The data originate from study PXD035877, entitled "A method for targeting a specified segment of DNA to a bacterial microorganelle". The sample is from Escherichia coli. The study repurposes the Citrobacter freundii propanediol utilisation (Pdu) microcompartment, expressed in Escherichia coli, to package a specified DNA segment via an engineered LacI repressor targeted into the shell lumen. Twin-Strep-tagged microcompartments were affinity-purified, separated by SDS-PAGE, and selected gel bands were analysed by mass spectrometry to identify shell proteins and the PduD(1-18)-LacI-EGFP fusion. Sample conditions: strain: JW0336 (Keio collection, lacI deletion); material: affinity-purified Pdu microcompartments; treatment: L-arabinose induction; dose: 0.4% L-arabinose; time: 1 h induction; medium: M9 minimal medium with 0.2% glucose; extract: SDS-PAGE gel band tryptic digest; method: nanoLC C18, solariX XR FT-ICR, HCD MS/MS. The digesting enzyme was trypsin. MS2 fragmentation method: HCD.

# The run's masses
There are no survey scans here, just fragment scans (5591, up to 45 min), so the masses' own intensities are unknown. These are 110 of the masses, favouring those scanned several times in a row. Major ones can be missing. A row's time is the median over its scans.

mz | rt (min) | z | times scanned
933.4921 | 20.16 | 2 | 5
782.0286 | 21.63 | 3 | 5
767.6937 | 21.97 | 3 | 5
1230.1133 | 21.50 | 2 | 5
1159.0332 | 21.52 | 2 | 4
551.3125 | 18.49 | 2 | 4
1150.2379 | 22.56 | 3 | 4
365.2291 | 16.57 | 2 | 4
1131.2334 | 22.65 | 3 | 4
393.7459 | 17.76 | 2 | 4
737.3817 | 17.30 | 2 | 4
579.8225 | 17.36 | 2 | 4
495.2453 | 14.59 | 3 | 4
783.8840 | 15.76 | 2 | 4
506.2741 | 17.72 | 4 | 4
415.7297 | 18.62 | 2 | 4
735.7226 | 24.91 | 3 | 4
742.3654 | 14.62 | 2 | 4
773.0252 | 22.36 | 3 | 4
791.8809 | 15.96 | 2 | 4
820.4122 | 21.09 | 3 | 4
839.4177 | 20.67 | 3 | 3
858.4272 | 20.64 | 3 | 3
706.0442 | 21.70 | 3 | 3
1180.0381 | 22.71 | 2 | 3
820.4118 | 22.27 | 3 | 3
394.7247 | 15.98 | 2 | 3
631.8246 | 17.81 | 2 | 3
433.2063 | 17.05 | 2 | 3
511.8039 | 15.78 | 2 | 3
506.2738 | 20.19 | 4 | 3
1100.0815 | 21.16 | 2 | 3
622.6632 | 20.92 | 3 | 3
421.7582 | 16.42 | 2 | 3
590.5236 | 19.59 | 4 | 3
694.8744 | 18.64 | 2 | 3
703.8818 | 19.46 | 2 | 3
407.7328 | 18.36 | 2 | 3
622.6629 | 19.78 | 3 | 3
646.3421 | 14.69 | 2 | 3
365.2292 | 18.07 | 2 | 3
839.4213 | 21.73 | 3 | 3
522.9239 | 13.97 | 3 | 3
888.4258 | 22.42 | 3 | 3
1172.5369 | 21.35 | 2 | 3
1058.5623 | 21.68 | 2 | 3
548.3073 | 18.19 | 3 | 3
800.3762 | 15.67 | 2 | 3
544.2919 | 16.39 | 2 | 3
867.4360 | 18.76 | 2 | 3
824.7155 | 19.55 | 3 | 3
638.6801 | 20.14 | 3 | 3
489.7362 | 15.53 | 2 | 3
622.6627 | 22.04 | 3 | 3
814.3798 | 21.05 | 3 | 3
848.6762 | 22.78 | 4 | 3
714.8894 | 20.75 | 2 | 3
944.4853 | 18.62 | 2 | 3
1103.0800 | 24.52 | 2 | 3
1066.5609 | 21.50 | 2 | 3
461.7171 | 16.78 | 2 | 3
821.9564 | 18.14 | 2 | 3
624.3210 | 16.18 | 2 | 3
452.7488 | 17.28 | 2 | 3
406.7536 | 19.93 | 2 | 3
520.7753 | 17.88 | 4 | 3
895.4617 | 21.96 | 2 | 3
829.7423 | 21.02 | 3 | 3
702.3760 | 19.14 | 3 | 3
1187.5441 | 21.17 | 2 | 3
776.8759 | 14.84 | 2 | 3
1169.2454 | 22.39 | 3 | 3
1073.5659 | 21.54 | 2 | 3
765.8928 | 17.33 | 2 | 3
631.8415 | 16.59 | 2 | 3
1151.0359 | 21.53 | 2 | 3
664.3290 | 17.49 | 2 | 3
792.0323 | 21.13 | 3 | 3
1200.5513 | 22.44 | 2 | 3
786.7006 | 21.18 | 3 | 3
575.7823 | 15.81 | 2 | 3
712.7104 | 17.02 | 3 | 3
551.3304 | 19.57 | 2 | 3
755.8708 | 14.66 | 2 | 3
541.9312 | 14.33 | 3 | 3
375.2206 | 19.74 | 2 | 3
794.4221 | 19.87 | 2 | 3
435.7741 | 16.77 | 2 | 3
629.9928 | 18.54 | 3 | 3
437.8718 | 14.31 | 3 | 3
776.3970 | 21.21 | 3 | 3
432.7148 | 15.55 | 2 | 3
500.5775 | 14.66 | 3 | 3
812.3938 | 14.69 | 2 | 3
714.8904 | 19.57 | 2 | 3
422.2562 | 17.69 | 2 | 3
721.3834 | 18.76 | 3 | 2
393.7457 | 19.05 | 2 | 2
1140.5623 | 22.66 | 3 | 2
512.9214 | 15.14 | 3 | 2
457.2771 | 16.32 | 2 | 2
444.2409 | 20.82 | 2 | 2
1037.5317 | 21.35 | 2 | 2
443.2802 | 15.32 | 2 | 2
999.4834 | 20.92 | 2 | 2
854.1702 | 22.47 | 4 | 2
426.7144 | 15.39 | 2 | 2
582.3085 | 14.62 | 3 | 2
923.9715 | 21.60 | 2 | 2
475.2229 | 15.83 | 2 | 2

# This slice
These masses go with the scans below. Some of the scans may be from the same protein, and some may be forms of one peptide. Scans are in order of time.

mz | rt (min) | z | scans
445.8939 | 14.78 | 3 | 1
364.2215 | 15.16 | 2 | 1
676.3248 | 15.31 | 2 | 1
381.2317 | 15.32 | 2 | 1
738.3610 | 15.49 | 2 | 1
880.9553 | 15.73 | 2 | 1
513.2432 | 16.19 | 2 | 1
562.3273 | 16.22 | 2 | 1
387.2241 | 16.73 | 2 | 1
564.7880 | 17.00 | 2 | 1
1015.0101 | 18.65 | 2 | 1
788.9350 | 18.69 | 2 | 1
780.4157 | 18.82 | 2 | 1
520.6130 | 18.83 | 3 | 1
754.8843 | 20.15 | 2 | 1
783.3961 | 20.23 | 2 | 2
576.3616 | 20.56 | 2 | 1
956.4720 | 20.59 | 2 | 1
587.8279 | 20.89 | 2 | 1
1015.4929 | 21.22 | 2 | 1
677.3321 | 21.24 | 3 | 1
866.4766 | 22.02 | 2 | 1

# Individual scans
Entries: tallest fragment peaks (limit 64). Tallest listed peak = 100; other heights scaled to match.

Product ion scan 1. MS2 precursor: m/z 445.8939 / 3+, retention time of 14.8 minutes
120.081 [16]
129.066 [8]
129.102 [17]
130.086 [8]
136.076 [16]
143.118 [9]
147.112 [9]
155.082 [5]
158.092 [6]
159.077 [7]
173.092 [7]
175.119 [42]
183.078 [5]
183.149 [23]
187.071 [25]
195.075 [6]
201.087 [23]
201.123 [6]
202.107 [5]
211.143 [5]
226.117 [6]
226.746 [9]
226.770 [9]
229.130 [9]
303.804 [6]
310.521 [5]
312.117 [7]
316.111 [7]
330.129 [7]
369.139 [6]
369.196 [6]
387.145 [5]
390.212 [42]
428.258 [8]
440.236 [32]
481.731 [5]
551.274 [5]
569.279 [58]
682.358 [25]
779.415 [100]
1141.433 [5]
Candidate: AGEEAVPLEAGHR 0.99
From: Peptidase E (pepE, P0A7C7)
Fragment matches:
129.066 b_2
158.092 y_1-NH3
159.077 GE-CO internal
173.092 EA-CO internal
175.119 y_1
183.078 EA-H2O internal
183.149 PL-CO internal
187.071 GE internal
201.087 EA internal
211.143 PL internal
312.117 EEA-H2O internal
316.111 GEE internal
330.129 EEA internal
369.139 b_4-H2O
369.196 y_3
390.212 y_7++
440.236 y_4
551.274 y_5-H2O
569.279 y_5
682.358 y_6
779.415 y_7

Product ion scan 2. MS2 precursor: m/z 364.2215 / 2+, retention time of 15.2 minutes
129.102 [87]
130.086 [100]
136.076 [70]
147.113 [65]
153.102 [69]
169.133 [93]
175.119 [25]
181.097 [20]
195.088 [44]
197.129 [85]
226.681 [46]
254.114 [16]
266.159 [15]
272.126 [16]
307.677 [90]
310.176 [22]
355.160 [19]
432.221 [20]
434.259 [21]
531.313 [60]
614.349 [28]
Candidate: no peptide assigned

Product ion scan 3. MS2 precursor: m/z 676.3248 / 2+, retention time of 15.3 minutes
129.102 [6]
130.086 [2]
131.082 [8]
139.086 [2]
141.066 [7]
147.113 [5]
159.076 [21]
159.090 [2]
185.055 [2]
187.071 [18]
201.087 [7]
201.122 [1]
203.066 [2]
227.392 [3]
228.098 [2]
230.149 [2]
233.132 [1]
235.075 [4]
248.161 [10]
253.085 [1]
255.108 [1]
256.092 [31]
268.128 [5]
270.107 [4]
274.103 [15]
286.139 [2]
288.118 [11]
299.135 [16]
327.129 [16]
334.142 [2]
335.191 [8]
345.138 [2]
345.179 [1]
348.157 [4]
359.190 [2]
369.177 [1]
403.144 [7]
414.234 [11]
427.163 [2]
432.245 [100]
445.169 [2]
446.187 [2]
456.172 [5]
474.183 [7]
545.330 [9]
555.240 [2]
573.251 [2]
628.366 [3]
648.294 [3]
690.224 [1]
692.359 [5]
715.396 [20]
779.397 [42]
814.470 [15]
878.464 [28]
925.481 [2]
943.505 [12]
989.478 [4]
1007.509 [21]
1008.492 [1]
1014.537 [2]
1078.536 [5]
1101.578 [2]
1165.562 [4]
Candidate: ADSAEVSM(+15.99)IPSTK 0.99
From: Probable transcriptional regulatory protein YebC (yebC, P67176)
Fragment matches:
129.102 y_1-H2O
130.086 y_1-NH3
147.113 y_1
159.076 a_2
185.055 DS-H2O internal
187.071 b_2
201.087 AE internal
203.066 DS internal
230.149 y_2-H2O
235.075 SM(+15.99) internal
248.161 y_2
256.092 b_3-H2O
268.128 PST-H2O internal
270.107 SAE-H2O internal
274.103 b_3
286.139 PST internal
288.118 SAE internal
327.129 b_4-H2O
334.142 VSM(+15.99) internal
335.191 y_3
345.138 b_4
348.157 SM(+15.99)I internal
403.144 DSAE internal
414.234 y_4-H2O
432.245 y_4
446.187 a_5
456.172 b_5-H2O
474.183 b_5
545.330 y_5
555.240 b_6-H2O
573.251 b_6
628.366 y_6-CH4SO
692.359 y_6
715.396 y_7-CH4SO
779.397 y_7
814.470 y_8-CH4SO
878.464 y_8
943.505 y_9-CH4SO
1007.509 y_9
1078.536 y_10
1101.578 y_11-CH4SO

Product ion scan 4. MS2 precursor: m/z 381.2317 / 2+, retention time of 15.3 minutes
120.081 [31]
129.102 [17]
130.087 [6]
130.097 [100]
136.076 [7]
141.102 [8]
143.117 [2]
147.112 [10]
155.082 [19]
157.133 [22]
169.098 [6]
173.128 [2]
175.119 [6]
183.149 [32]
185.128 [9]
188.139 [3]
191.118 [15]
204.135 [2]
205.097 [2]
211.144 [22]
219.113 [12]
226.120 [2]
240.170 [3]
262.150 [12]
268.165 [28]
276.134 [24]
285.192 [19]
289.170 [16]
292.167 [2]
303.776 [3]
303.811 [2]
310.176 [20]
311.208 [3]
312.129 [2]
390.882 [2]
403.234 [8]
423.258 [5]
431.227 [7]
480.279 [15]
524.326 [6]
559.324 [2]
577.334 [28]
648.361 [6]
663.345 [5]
Candidate: IAPGLYK 0.99
From: Pantothenate synthetase (panC, Q8X930)
Fragment matches:
129.102 y_1-H2O
130.087 y_1-NH3
136.076 immonium Y
147.112 y_1
157.133 a_2
185.128 b_2
226.120 APG internal
268.165 PGL internal
289.170 y_5++
292.167 y_2-H2O
310.176 y_2
423.258 y_3
431.227 PGLY internal
480.279 y_4
577.334 y_5

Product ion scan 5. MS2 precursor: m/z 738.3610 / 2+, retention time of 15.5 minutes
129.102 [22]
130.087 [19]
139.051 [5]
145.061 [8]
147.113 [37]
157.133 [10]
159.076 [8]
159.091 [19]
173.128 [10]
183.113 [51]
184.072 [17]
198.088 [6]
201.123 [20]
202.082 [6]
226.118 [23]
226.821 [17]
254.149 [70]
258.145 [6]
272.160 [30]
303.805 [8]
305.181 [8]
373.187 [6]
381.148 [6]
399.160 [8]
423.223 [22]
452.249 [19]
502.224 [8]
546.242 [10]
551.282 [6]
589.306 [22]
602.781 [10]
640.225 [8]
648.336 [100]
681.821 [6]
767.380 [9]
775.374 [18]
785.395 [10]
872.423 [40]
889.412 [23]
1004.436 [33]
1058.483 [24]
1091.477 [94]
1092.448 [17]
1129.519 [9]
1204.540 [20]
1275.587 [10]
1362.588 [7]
Candidate: ISALSDNGEHFSAK 0.99
From: Lon protease (lon, P0A9M0)
Fragment matches:
129.102 y_1-H2O
130.087 y_1-NH3
147.113 y_1
159.076 SA internal
173.128 a_2
183.113 b_2-H2O
201.123 b_2
254.149 b_3-H2O
272.160 b_3
305.181 y_3
452.249 y_4
546.242 y_10++
589.306 y_5
602.781 y_11++
681.821 y_13++
775.374 y_7
889.412 y_8
1004.436 y_9
1091.477 y_10
1204.540 y_11
1275.587 y_12

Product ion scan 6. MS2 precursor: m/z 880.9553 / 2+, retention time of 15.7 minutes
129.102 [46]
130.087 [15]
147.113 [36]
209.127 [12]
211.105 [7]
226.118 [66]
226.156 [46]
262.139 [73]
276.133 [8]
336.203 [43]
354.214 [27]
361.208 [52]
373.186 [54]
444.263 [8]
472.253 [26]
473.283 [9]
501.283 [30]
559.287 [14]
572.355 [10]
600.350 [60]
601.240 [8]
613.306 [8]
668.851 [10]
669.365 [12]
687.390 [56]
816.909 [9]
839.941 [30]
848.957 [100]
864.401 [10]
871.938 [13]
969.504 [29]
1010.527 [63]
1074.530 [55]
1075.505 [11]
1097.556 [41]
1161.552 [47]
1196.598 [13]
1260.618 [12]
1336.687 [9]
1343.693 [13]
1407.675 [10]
Candidate: KPQFVSPGQM(+15.99)GNIVDK 0.99
From: 2-dehydro-3-deoxyphosphooctonate aldolase (kdsA, Q8XDE7)
Fragment matches:
129.102 y_1-H2O
130.087 y_1-NH3
147.113 y_1
209.127 b_2-NH3
226.118 PQ internal
226.156 b_2
262.139 y_2
276.133 QF internal
336.203 b_3-H2O
354.214 b_3
361.208 y_3
373.186 PQF internal
472.253 PQFV internal
501.283 b_4
559.287 PQFVS internal
572.355 a_5
600.350 b_5
601.240 PGQM(+15.99)GN internal
669.365 b_6-H2O
687.390 b_6
816.909 y_15++
848.957 parent-CH4SO++
871.938 parent-H2O++
969.504 b_9
1010.527 y_10-CH4SO
1074.530 y_10
1097.556 y_11-CH4SO
1161.552 y_11
1260.618 y_12
1343.693 y_13-CH4SO
1407.675 y_13

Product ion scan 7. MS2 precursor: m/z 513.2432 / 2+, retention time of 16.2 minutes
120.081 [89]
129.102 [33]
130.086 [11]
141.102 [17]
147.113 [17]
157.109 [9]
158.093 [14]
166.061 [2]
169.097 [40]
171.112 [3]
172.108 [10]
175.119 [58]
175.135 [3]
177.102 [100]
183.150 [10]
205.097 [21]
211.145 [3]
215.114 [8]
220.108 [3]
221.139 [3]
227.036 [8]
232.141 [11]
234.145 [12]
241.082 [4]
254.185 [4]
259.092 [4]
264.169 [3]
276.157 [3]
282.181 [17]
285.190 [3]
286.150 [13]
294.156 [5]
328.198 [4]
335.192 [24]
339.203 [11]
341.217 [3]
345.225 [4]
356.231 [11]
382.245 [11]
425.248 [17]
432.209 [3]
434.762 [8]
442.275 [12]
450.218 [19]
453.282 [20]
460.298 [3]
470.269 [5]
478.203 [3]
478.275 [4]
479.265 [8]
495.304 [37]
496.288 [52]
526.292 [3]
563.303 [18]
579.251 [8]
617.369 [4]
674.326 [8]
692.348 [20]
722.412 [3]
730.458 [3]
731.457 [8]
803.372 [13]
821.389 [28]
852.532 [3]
Candidate: GFEELDTSK 0.99
From: 2-dehydro-3-deoxyphosphooctonate aldolase (kdsA, Q8XDE7)
Fragment matches:
120.081 immonium F
129.102 y_1-H2O
130.086 y_1-NH3
147.113 y_1
177.102 a_2
205.097 b_2
234.145 y_2
241.082 EE-H2O internal
259.092 EE internal
335.192 y_3
432.209 y_4-H2O
450.218 y_4
563.303 y_5
692.348 y_6
803.372 y_7-H2O
821.389 y_7

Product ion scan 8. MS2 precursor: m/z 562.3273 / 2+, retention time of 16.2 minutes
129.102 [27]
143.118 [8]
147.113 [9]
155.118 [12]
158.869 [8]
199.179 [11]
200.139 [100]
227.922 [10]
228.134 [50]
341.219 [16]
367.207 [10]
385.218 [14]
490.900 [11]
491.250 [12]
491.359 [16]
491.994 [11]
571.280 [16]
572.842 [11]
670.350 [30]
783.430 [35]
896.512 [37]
Candidate: NILLVADHTK 0.99
From: HTH-type transcriptional repressor CsqR (csqR, P32144)
Fragment matches:
129.102 y_1-H2O
147.113 y_1
200.139 a_2
228.134 b_2
341.219 b_3
367.207 y_3-H2O
385.218 y_3
571.280 y_5
670.350 y_6
783.430 y_7
896.512 y_8

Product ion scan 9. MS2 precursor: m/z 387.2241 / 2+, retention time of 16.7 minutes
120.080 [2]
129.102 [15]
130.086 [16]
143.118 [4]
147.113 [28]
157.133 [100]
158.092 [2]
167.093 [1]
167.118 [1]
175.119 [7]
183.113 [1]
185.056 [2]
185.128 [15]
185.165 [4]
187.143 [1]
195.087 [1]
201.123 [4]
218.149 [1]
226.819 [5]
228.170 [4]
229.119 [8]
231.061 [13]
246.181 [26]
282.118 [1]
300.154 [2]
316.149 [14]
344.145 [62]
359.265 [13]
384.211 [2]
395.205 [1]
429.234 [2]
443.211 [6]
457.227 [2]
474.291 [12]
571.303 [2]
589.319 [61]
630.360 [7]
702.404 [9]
Candidate: AIDDLVK 0.99
From: 2-dehydro-3-deoxyphosphooctonate aldolase (kdsA, Q8XDE7)
Fragment matches:
129.102 y_1-H2O
130.086 y_1-NH3
147.113 y_1
157.133 a_2
167.118 b_2-H2O
185.128 b_2
201.123 ID-CO internal
228.170 y_2-H2O
229.119 ID internal
231.061 DD internal
246.181 y_2
300.154 b_3
344.145 IDD internal
359.265 y_3
443.211 DDLV internal
457.227 IDDL internal
474.291 y_4
571.303 y_5-H2O
589.319 y_5
702.404 y_6

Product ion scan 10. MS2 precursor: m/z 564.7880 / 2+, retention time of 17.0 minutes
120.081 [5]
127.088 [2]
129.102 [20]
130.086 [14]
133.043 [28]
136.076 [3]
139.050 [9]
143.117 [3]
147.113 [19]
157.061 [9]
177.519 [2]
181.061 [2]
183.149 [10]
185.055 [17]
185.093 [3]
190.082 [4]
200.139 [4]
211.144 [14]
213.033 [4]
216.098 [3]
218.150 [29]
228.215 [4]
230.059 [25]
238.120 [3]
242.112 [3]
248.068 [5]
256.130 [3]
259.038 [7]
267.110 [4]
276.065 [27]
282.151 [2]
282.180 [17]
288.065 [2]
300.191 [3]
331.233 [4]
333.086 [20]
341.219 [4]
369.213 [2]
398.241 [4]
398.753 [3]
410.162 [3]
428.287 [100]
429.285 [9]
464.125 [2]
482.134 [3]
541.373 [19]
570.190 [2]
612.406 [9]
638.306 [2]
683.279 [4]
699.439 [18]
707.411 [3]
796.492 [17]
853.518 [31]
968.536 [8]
Candidate: C(+57.02)DGPSALPLAK 0.99
From: 2-dehydro-3-deoxyphosphooctonate aldolase (kdsA, Q8XDE7)
Fragment matches:
129.102 y_1-H2O
130.086 y_1-NH3
133.043 a_1
147.113 y_1
183.149 LP-CO internal
185.093 PS internal
200.139 y_2-H2O
211.144 LP internal
218.150 y_2
238.120 PSA-H2O internal
242.112 GPS internal
248.068 a_2
256.130 PSA internal
276.065 b_2
282.180 ALP internal
331.233 y_3
333.086 b_3
341.219 y_7-H2O++
369.213 PSAL internal
398.753 y_8++
428.287 y_4
541.373 y_5
612.406 y_6
683.279 b_7-H2O
699.439 y_7
796.492 y_8
853.518 y_9
968.536 y_10

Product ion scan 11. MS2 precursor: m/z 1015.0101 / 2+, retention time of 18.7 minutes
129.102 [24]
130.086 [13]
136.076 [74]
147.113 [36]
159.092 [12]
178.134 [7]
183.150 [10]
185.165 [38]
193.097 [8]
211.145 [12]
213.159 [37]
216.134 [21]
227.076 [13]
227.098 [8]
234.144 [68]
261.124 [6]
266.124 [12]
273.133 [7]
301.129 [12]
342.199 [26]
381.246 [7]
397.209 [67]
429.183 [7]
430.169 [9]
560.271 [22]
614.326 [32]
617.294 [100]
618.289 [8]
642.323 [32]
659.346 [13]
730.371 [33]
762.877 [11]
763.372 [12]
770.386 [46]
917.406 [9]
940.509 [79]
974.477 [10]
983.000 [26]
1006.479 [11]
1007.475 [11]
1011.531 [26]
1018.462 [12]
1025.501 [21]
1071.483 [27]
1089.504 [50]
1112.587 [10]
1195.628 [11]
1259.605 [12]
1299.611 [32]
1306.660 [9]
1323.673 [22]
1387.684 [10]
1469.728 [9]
Candidate: LVEYHQM(+15.99)TAPLIGYYSK 0.99
From: Adenylate kinase (adk, P69442)
Fragment matches:
129.102 y_1-H2O
130.086 y_1-NH3
136.076 immonium Y
147.113 y_1
183.150 PL-CO internal
185.165 a_2
211.145 PL internal
213.159 b_2
216.134 y_2-H2O
234.144 y_2
266.124 HQ internal
273.133 YH-CO internal
301.129 YH internal
342.199 b_3
381.246 PLIG internal
397.209 y_3
429.183 YHQ internal
430.169 EYH internal
560.271 y_4
614.326 a_5
617.294 y_5
642.323 b_5
730.371 y_6
762.877 y_13++
763.372 y_13++ M+1
770.386 b_6
917.406 b_7
940.509 y_8
983.000 parent-CH4SO++
1006.479 parent-NH3++
1011.531 y_9
1018.462 b_8
1025.501 b_9-CH4SO
1071.483 b_9-H2O
1089.504 b_9
1112.587 y_10
1195.628 y_11-CH4SO
1387.684 y_12
1469.728 b_13

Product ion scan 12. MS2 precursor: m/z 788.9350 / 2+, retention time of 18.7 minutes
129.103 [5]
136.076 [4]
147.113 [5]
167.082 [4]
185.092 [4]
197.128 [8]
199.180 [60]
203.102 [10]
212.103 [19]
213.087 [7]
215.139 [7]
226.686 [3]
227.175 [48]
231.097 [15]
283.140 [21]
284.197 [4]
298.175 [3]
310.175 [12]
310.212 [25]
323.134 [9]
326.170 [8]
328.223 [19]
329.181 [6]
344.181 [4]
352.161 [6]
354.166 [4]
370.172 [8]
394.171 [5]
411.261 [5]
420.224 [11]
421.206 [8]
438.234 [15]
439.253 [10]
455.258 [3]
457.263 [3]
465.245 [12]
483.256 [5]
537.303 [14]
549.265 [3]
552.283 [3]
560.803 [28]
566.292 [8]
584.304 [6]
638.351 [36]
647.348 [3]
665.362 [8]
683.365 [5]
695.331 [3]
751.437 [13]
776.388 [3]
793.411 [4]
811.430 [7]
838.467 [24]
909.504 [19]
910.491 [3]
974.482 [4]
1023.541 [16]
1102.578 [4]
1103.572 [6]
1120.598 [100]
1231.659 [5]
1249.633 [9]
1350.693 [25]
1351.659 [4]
Candidate: ILTEPNASITVQYK 0.99
From: ATP-dependent protease ATPase subunit HslU (hslU, P0A6H6)
Fragment matches:
129.103 y_1-H2O
136.076 immonium Y
147.113 y_1
197.128 LT-H2O internal
199.180 a_2
203.102 TE-CO internal
212.103 PN internal
213.087 TE-H2O internal
215.139 LT internal
227.175 b_2
231.097 TE internal
283.140 PNA internal
310.175 y_2
310.212 b_3-H2O
326.170 LTE-H2O internal
328.223 b_3
329.181 TVQ internal
344.181 LTE internal
370.172 PNAS internal
420.224 y_3-H2O
421.206 y_3-NH3
438.234 y_3
439.253 b_4-H2O
455.258 y_8++
457.263 b_4
483.256 PNASI internal
537.303 y_4
560.803 y_10++
584.304 PNASIT internal
638.351 y_5
751.437 y_6
838.467 y_7
909.504 y_8
1023.541 y_9
1102.578 y_10-H2O
1103.572 y_10-NH3
1120.598 y_10
1249.633 y_11
1350.693 y_12

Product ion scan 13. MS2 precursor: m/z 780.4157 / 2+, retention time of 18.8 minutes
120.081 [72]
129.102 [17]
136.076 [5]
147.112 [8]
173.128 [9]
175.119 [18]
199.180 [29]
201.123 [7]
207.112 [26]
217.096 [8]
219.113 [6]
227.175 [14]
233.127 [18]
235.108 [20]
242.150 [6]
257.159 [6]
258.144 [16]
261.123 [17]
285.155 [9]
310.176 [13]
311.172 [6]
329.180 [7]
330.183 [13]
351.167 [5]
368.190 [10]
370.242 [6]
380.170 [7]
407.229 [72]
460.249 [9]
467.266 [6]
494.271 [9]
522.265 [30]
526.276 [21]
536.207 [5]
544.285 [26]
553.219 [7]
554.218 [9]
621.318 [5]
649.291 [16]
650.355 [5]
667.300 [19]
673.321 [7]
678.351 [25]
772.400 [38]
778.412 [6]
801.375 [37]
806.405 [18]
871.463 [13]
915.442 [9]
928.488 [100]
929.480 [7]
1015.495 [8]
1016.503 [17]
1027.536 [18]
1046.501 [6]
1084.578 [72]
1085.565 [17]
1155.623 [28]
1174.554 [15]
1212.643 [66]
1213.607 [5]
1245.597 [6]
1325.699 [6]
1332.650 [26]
Candidate: FSLGAGVGVVEHPYK 0.99
From: MltA-interacting protein (mipA, P0A908)
Fragment matches:
120.081 immonium F
129.102 y_1-H2O
136.076 immonium Y
147.112 y_1
173.128 SL-CO internal
201.123 SL internal
207.112 a_2
217.096 b_2-H2O
233.127 PY-CO internal
235.108 b_2
242.150 LGA internal
258.144 SLG internal
261.123 PY internal
285.155 GAGV internal
310.176 y_2
329.180 SLGA internal
330.183 b_3-H2O
407.229 y_3
526.276 y_4-H2O
544.285 y_4
673.321 y_5
772.400 y_6
871.463 y_7
928.488 y_8
1084.578 y_10
1155.623 y_11
1212.643 y_12
1325.699 y_13

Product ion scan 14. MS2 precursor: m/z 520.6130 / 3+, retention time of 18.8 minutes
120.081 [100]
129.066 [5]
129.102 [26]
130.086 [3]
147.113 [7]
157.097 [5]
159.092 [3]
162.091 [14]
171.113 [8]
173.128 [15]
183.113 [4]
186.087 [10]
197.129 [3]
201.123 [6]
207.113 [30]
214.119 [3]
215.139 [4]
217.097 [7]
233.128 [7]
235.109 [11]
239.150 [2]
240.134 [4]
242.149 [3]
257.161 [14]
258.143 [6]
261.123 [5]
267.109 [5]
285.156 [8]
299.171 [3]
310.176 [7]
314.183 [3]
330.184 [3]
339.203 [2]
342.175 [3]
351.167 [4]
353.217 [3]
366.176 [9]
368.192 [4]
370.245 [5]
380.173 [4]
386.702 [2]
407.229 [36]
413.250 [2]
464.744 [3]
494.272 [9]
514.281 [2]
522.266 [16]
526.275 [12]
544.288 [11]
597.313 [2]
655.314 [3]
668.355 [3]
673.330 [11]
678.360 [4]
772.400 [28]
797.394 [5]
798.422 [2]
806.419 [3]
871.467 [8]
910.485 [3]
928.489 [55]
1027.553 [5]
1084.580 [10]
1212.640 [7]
The same neutral mass as scan 13, at another charge and at about the same time. The peaks in common include scan 13's y_3, y_4, y_5, y_6, y_7, y_8, y_10 and y_12.
Candidate: FSLGAGVGVVEHPYK 0.99
From: MltA-interacting protein (mipA, P0A908)
Fragment matches:
120.081 immonium F
129.066 GA internal
129.102 y_1-H2O
130.086 y_1-NH3
147.113 y_1
157.097 GV internal
171.113 LG internal
173.128 SL-CO internal
183.113 SL-H2O internal
186.087 GAG internal
201.123 SL internal
207.113 a_2
214.119 GVG internal
217.097 b_2-H2O
233.128 PY-CO internal
235.109 b_2
240.134 SLG-H2O internal
242.149 LGA internal
258.143 SLG internal
261.123 PY internal
267.109 EH internal
285.156 GAGV internal
299.171 LGAG internal
310.176 y_2
330.184 b_3-H2O
366.176 VEH internal
386.702 y_6++
407.229 y_3
464.744 y_8++
514.281 y_9++
526.275 y_4-H2O
544.288 y_4
655.314 y_5-H2O
673.330 y_5
772.400 y_6
871.467 y_7
910.485 y_8-H2O
928.489 y_8
1027.553 y_9
1084.580 y_10
1212.640 y_12

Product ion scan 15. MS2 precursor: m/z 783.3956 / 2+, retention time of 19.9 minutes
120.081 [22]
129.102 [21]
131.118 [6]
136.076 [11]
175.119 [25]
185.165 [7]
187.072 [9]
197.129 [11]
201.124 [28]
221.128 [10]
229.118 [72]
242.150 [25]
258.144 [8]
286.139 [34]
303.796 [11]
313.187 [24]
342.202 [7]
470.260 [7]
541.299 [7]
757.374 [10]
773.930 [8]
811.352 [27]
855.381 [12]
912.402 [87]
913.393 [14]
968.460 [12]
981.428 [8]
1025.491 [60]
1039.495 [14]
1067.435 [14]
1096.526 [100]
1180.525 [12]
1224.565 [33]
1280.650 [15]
Candidate: VELQALTTSD(+57.02)FER 0.45; else VELQALTTSDFE(+57.02)R 0.30; else something unlisted 0.25
Too few site-determining ions to place the modification firmly.
From: ATP-dependent protease ATPase subunit HslU (hslU, P0A6H6), if the peptide is right
Fragment matches for the leading candidate:
120.081 immonium F
175.119 y_1
201.124 a_2
229.118 b_2
242.150 LQ internal
313.187 LQA internal
342.202 b_3
470.260 b_4
541.299 b_5
811.352 y_6
912.402 y_7
1025.491 y_8
1096.526 y_9

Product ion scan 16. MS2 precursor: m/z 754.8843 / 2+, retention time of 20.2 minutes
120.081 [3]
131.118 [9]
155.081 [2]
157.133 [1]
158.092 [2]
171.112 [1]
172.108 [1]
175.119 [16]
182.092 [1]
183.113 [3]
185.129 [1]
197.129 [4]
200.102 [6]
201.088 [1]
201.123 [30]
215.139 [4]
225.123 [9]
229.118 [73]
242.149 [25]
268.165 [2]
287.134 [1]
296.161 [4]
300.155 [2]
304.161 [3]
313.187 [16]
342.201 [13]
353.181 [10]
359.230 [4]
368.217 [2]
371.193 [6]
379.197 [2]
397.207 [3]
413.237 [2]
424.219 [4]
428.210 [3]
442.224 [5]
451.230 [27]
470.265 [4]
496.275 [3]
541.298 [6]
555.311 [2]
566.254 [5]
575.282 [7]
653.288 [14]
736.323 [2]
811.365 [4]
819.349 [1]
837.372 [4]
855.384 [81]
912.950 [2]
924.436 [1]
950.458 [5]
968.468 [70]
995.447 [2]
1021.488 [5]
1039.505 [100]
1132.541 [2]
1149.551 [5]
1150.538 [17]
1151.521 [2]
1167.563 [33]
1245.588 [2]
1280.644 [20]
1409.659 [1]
Candidate: VELQALTTSDFER 0.99
From: ATP-dependent protease ATPase subunit HslU (hslU, P0A6H6)
Fragment matches:
120.081 immonium F
157.133 AL-CO internal
158.092 y_1-NH3
172.108 QA-CO internal
175.119 y_1
185.129 AL internal
197.129 LT-H2O internal
200.102 QA internal
201.123 a_2
215.139 LT internal
229.118 b_2
242.149 LQ internal
287.134 y_2-NH3
304.161 y_2
313.187 LQA internal
342.201 b_3
353.181 ELQ-H2O internal
371.193 ELQ internal
451.230 y_3
470.265 b_4
541.298 b_5
566.254 y_4
575.282 y_10-H2O++
653.288 y_5
736.323 y_6-H2O
837.372 y_7-H2O
855.384 y_7
950.458 y_8-H2O
968.468 y_8
1021.488 y_9-H2O
1039.505 y_9
1149.551 y_10-H2O
1150.538 y_10-NH3
1167.563 y_10
1280.644 y_11

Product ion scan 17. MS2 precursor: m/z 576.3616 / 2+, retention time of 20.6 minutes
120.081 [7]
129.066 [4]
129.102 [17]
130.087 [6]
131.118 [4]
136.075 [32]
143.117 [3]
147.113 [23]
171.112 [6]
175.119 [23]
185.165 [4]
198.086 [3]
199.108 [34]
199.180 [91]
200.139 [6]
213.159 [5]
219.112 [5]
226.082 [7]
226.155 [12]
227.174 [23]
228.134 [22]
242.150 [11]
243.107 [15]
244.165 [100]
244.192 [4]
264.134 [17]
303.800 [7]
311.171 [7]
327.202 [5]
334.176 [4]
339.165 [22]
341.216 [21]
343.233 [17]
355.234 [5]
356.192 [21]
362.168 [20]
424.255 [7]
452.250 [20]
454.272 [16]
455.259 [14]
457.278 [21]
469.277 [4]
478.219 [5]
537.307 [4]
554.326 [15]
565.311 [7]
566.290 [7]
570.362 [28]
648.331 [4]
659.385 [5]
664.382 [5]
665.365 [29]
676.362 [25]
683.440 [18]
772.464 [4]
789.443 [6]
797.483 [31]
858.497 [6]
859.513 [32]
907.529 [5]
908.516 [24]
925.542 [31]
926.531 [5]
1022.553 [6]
Candidate: LLQNLLNVPK 0.99
From: Anthranilate synthase component 1 (trpE, P00895)
Fragment matches:
129.102 y_1-H2O
130.087 y_1-NH3
147.113 y_1
199.180 a_2
200.139 NL-CO internal
226.155 y_2-H2O
227.174 b_2
228.134 NL internal
242.150 LQ internal
243.107 QN internal
244.165 y_2
311.171 NVP internal
327.202 LNV internal
341.216 NLL internal
343.233 y_3
355.234 b_3
356.192 LQN internal
424.255 LNVP internal
452.250 b_4-NH3
455.259 NLLN internal
457.278 y_4
469.277 b_4
570.362 y_5
683.440 y_6
797.483 y_7
908.516 y_8-NH3
925.542 y_8

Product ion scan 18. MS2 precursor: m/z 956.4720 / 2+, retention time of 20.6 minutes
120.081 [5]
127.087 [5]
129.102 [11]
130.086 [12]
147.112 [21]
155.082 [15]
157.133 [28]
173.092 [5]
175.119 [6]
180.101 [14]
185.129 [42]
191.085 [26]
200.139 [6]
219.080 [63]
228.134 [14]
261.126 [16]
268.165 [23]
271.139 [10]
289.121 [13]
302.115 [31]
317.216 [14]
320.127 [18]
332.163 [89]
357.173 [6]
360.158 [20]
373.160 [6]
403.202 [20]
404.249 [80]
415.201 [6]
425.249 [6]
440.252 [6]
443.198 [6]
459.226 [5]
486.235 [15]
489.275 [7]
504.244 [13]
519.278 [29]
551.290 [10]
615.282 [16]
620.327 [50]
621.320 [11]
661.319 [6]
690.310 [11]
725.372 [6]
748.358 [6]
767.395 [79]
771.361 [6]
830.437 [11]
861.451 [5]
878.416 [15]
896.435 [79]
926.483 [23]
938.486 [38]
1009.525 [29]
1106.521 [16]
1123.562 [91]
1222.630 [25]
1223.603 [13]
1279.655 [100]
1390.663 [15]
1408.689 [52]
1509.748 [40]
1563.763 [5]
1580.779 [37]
Candidate: ALM(+15.99)ATEGVNIEFTDSGIK 0.99
From: ATP-dependent protease ATPase subunit HslU (hslU, P0A6H6)
Fragment matches:
120.081 immonium F
129.102 y_1-H2O
130.086 y_1-NH3
147.112 y_1
155.082 AT-H2O internal
157.133 a_2
173.092 AT internal
185.129 b_2
191.085 M(+15.99)A-CO internal
200.139 NI-CO internal
219.080 M(+15.99)A internal
228.134 NI internal
261.126 LM(+15.99) internal
268.165 b_3-CH4SO
271.139 GVN internal
302.115 M(+15.99)AT-H2O internal
317.216 y_3
320.127 M(+15.99)AT internal
332.163 b_3
403.202 b_4
404.249 y_4
440.252 b_5-CH4SO
486.235 b_5-H2O
504.244 b_5
519.278 y_5
615.282 b_6-H2O
620.327 y_6
690.310 b_7
767.395 y_7
771.361 b_8-H2O
878.416 y_8-H2O
896.435 y_8
1009.525 y_9
1106.521 y_10-NH3
1123.562 y_10
1222.630 y_11
1279.655 y_12
1390.663 y_13-H2O
1408.689 y_13
1509.748 y_14
1563.763 y_15-NH3
1580.779 y_15

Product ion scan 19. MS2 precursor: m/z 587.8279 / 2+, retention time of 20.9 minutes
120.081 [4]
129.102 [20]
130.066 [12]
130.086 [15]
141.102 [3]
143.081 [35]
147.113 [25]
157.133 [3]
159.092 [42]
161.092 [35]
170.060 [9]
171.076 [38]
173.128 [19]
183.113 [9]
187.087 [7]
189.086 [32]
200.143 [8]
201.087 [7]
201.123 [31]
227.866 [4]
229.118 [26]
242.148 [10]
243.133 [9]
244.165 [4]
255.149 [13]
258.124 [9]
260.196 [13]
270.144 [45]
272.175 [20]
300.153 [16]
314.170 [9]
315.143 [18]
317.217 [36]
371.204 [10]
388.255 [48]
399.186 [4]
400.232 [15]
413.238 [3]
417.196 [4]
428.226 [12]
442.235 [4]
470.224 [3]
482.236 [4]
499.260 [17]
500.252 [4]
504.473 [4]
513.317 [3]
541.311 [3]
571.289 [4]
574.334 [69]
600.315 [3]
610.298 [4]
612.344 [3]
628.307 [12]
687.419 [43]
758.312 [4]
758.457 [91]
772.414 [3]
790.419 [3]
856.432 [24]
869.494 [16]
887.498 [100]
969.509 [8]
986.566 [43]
Candidate: STVEAIWAGIK 0.99
From: Aspartate--ammonia ligase (asnA, P63624)
Fragment matches:
129.102 y_1-H2O
130.086 y_1-NH3
147.113 y_1
159.092 immonium W
161.092 a_2
171.076 b_2-H2O
173.128 TV-CO internal
183.113 TV-H2O internal
189.086 b_2
201.087 EA internal
201.123 TV internal
229.118 VE internal
242.148 AGI internal
258.124 WA internal
260.196 y_2
270.144 b_3-H2O
300.153 VEA internal
314.170 EAI internal
315.143 WAG internal
317.217 y_3
388.255 y_4
399.186 b_4-H2O
413.238 VEAI internal
417.196 b_4
428.226 IWAG internal
470.224 b_5-H2O
500.252 EAIW internal
574.334 y_5
687.419 y_6
758.457 y_7
869.494 y_8-H2O
887.498 y_8
986.566 y_9

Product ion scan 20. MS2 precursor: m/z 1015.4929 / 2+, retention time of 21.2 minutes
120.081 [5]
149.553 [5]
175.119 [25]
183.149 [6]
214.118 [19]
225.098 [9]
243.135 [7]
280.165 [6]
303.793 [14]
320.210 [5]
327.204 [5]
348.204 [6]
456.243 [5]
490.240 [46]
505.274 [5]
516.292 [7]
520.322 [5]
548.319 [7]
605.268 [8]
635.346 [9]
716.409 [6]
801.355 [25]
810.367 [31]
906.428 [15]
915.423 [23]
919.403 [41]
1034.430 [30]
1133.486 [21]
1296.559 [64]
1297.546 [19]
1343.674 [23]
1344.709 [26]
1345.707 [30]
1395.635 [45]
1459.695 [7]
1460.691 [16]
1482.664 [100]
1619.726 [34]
Candidate: LSPLHSVYVDQWDWER 0.99
From: Aspartate--ammonia ligase (asnA, P63624)
Fragment matches:
175.119 y_1
225.098 HS internal
280.165 b_3-H2O
348.204 PLH internal
490.240 y_3
520.322 a_5
548.319 b_5
605.268 y_4
635.346 b_6
716.409 b_7-H2O
801.355 y_12-H2O++
810.367 y_12++
906.428 y_14-H2O++
915.423 y_14++
919.403 y_6
1034.430 y_7
1133.486 y_8
1296.559 y_9
1395.635 y_10
1482.664 y_11
1619.726 y_12

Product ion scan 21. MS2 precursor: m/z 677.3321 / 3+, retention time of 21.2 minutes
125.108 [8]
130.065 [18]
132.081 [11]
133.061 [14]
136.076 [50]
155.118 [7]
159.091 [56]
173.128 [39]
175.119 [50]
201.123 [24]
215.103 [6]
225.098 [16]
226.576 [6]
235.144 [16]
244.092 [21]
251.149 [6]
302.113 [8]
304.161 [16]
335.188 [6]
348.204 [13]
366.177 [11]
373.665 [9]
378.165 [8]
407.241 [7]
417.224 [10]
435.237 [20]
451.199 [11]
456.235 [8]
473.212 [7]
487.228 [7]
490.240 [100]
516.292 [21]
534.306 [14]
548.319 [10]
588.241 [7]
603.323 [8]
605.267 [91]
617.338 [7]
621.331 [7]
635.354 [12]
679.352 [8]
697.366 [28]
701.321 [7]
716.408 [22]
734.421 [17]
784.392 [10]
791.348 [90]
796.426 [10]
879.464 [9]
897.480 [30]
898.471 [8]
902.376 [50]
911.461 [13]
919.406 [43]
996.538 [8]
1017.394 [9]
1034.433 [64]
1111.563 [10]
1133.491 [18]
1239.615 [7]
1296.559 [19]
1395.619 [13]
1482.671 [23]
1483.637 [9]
The same neutral mass as scan 20, at another charge and at about the same time. Recurring here: scan 20's y_3, y_4, y_6, y_7, y_8, y_9, y_10 and y_11.
Candidate: LSPLHSVYVDQWDWER 0.98
From: Aspartate--ammonia ligase (asnA, P63624)
Fragment matches:
136.076 immonium Y
159.091 immonium W
173.128 a_2
175.119 y_1
201.123 b_2
215.103 VD internal
225.098 HS internal
244.092 DQ internal
251.149 LH internal
302.113 WD internal
304.161 y_2
348.204 PLH internal
378.165 YVD internal
435.237 SPLH internal
451.199 y_6-H2O++
473.212 y_3-NH3
487.228 HSVY internal
490.240 y_3
534.306 PLHSV internal
548.319 b_5
588.241 y_4-NH3
605.267 y_4
617.338 b_6-H2O
635.354 b_6
697.366 PLHSVY internal
716.408 b_7-H2O
734.421 b_7
791.348 y_5
879.464 b_8-H2O
897.480 b_8
902.376 y_6-NH3
919.406 y_6
996.538 b_9
1017.394 y_7-NH3
1034.433 y_7
1111.563 b_10
1133.491 y_8
1296.559 y_9
1395.619 y_10
1482.671 y_11

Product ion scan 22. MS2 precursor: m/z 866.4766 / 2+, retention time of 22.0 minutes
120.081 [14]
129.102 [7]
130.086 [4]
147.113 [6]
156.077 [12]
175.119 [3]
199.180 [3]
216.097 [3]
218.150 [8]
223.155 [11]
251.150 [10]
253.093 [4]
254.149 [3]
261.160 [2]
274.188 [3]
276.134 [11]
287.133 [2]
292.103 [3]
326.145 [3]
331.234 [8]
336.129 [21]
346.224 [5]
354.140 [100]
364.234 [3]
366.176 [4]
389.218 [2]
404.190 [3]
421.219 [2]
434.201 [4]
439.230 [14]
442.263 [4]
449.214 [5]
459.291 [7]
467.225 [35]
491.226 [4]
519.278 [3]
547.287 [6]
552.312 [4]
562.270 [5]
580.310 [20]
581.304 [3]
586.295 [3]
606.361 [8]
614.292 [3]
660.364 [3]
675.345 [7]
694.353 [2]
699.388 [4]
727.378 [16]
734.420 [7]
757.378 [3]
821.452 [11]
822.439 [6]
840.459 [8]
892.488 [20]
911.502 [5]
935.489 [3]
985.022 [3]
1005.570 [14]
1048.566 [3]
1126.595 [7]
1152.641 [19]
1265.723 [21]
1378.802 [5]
Candidate: TDHILFIASGAFQIAK 0.99
From: ATP-dependent protease ATPase subunit HslU (hslU, P0A6H6)
Fragment matches:
120.081 immonium F
129.102 y_1-H2O
130.086 y_1-NH3
147.113 y_1
216.097 ASG internal
218.150 y_2
223.155 HI-CO internal
251.150 HI internal
253.093 DH internal
261.160 LF internal
276.134 FQ internal
287.133 ASGA internal
326.145 a_3
331.234 y_3
336.129 b_3-H2O
354.140 b_3
364.234 HIL internal
366.176 DHI internal
389.218 FQI internal
404.190 GAFQ internal
439.230 a_4
442.263 y_4-NH3
449.214 b_4-H2O
459.291 y_4
467.225 b_4
519.278 b_10-H2O++
552.312 a_5
580.310 b_5
606.361 y_5
727.378 b_6
734.420 y_7
821.452 y_8
840.459 b_7
892.488 y_9
911.502 b_8
1005.570 y_10
1126.595 b_11
1152.641 y_11
1265.723 y_12
1378.802 y_13

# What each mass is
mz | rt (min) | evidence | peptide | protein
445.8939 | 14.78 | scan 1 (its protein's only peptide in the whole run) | AGEEAVPLEAGHR | pepE (rests on one peptide)
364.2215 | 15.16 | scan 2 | unassigned | -
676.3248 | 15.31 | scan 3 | ADSAEVSM(+15.99)IPSTK | yebC
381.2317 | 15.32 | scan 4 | IAPGLYK | panC
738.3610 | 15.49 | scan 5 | ISALSDNGEHFSAK | lon
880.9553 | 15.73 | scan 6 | KPQFVSPGQM(+15.99)GNIVDK | kdsA
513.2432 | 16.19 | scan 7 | GFEELDTSK | kdsA
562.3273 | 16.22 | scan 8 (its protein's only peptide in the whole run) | NILLVADHTK | csqR (rests on one peptide)
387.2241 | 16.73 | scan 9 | AIDDLVK | kdsA
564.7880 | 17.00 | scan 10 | C(+57.02)DGPSALPLAK | kdsA
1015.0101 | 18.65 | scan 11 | LVEYHQM(+15.99)TAPLIGYYSK | adk
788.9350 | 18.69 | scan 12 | ILTEPNASITVQYK | hslU
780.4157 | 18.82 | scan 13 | FSLGAGVGVVEHPYK | mipA
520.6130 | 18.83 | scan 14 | FSLGAGVGVVEHPYK | mipA
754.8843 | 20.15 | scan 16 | VELQALTTSDFER | hslU
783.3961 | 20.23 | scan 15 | VELQALTTSD(+57.02)FER (only a guess) | hslU, if the peptide is right
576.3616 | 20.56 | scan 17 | LLQNLLNVPK | trpE
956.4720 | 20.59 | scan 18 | ALM(+15.99)ATEGVNIEFTDSGIK | hslU
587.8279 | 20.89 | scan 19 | STVEAIWAGIK | asnA
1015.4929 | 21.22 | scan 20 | LSPLHSVYVDQWDWER | asnA
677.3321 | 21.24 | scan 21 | LSPLHSVYVDQWDWER | asnA
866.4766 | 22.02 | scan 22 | TDHILFIASGAFQIAK | hslU

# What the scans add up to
- Scans 6, 7, 9 and 10: 4 peptides of 2-dehydro-3-deoxyphosphooctonate aldolase (kdsA, Q8XDE7). These scans cover residues 139-154, 249-259 and 269-284 of its 284 residues.
- Scans 12, 16, 18 and 22: 4 peptides of ATP-dependent protease ATPase subunit HslU (hslU, P0A6H6). These scans cover residues 299-314 and 330-374 of its 443 residues. Scan 15 may belong here too.
- Scans 19, 20 and 21: 2 peptides of Aspartate--ammonia ligase (asnA, P63624). These scans cover residues 106-121 and 135-145 of its 330 residues.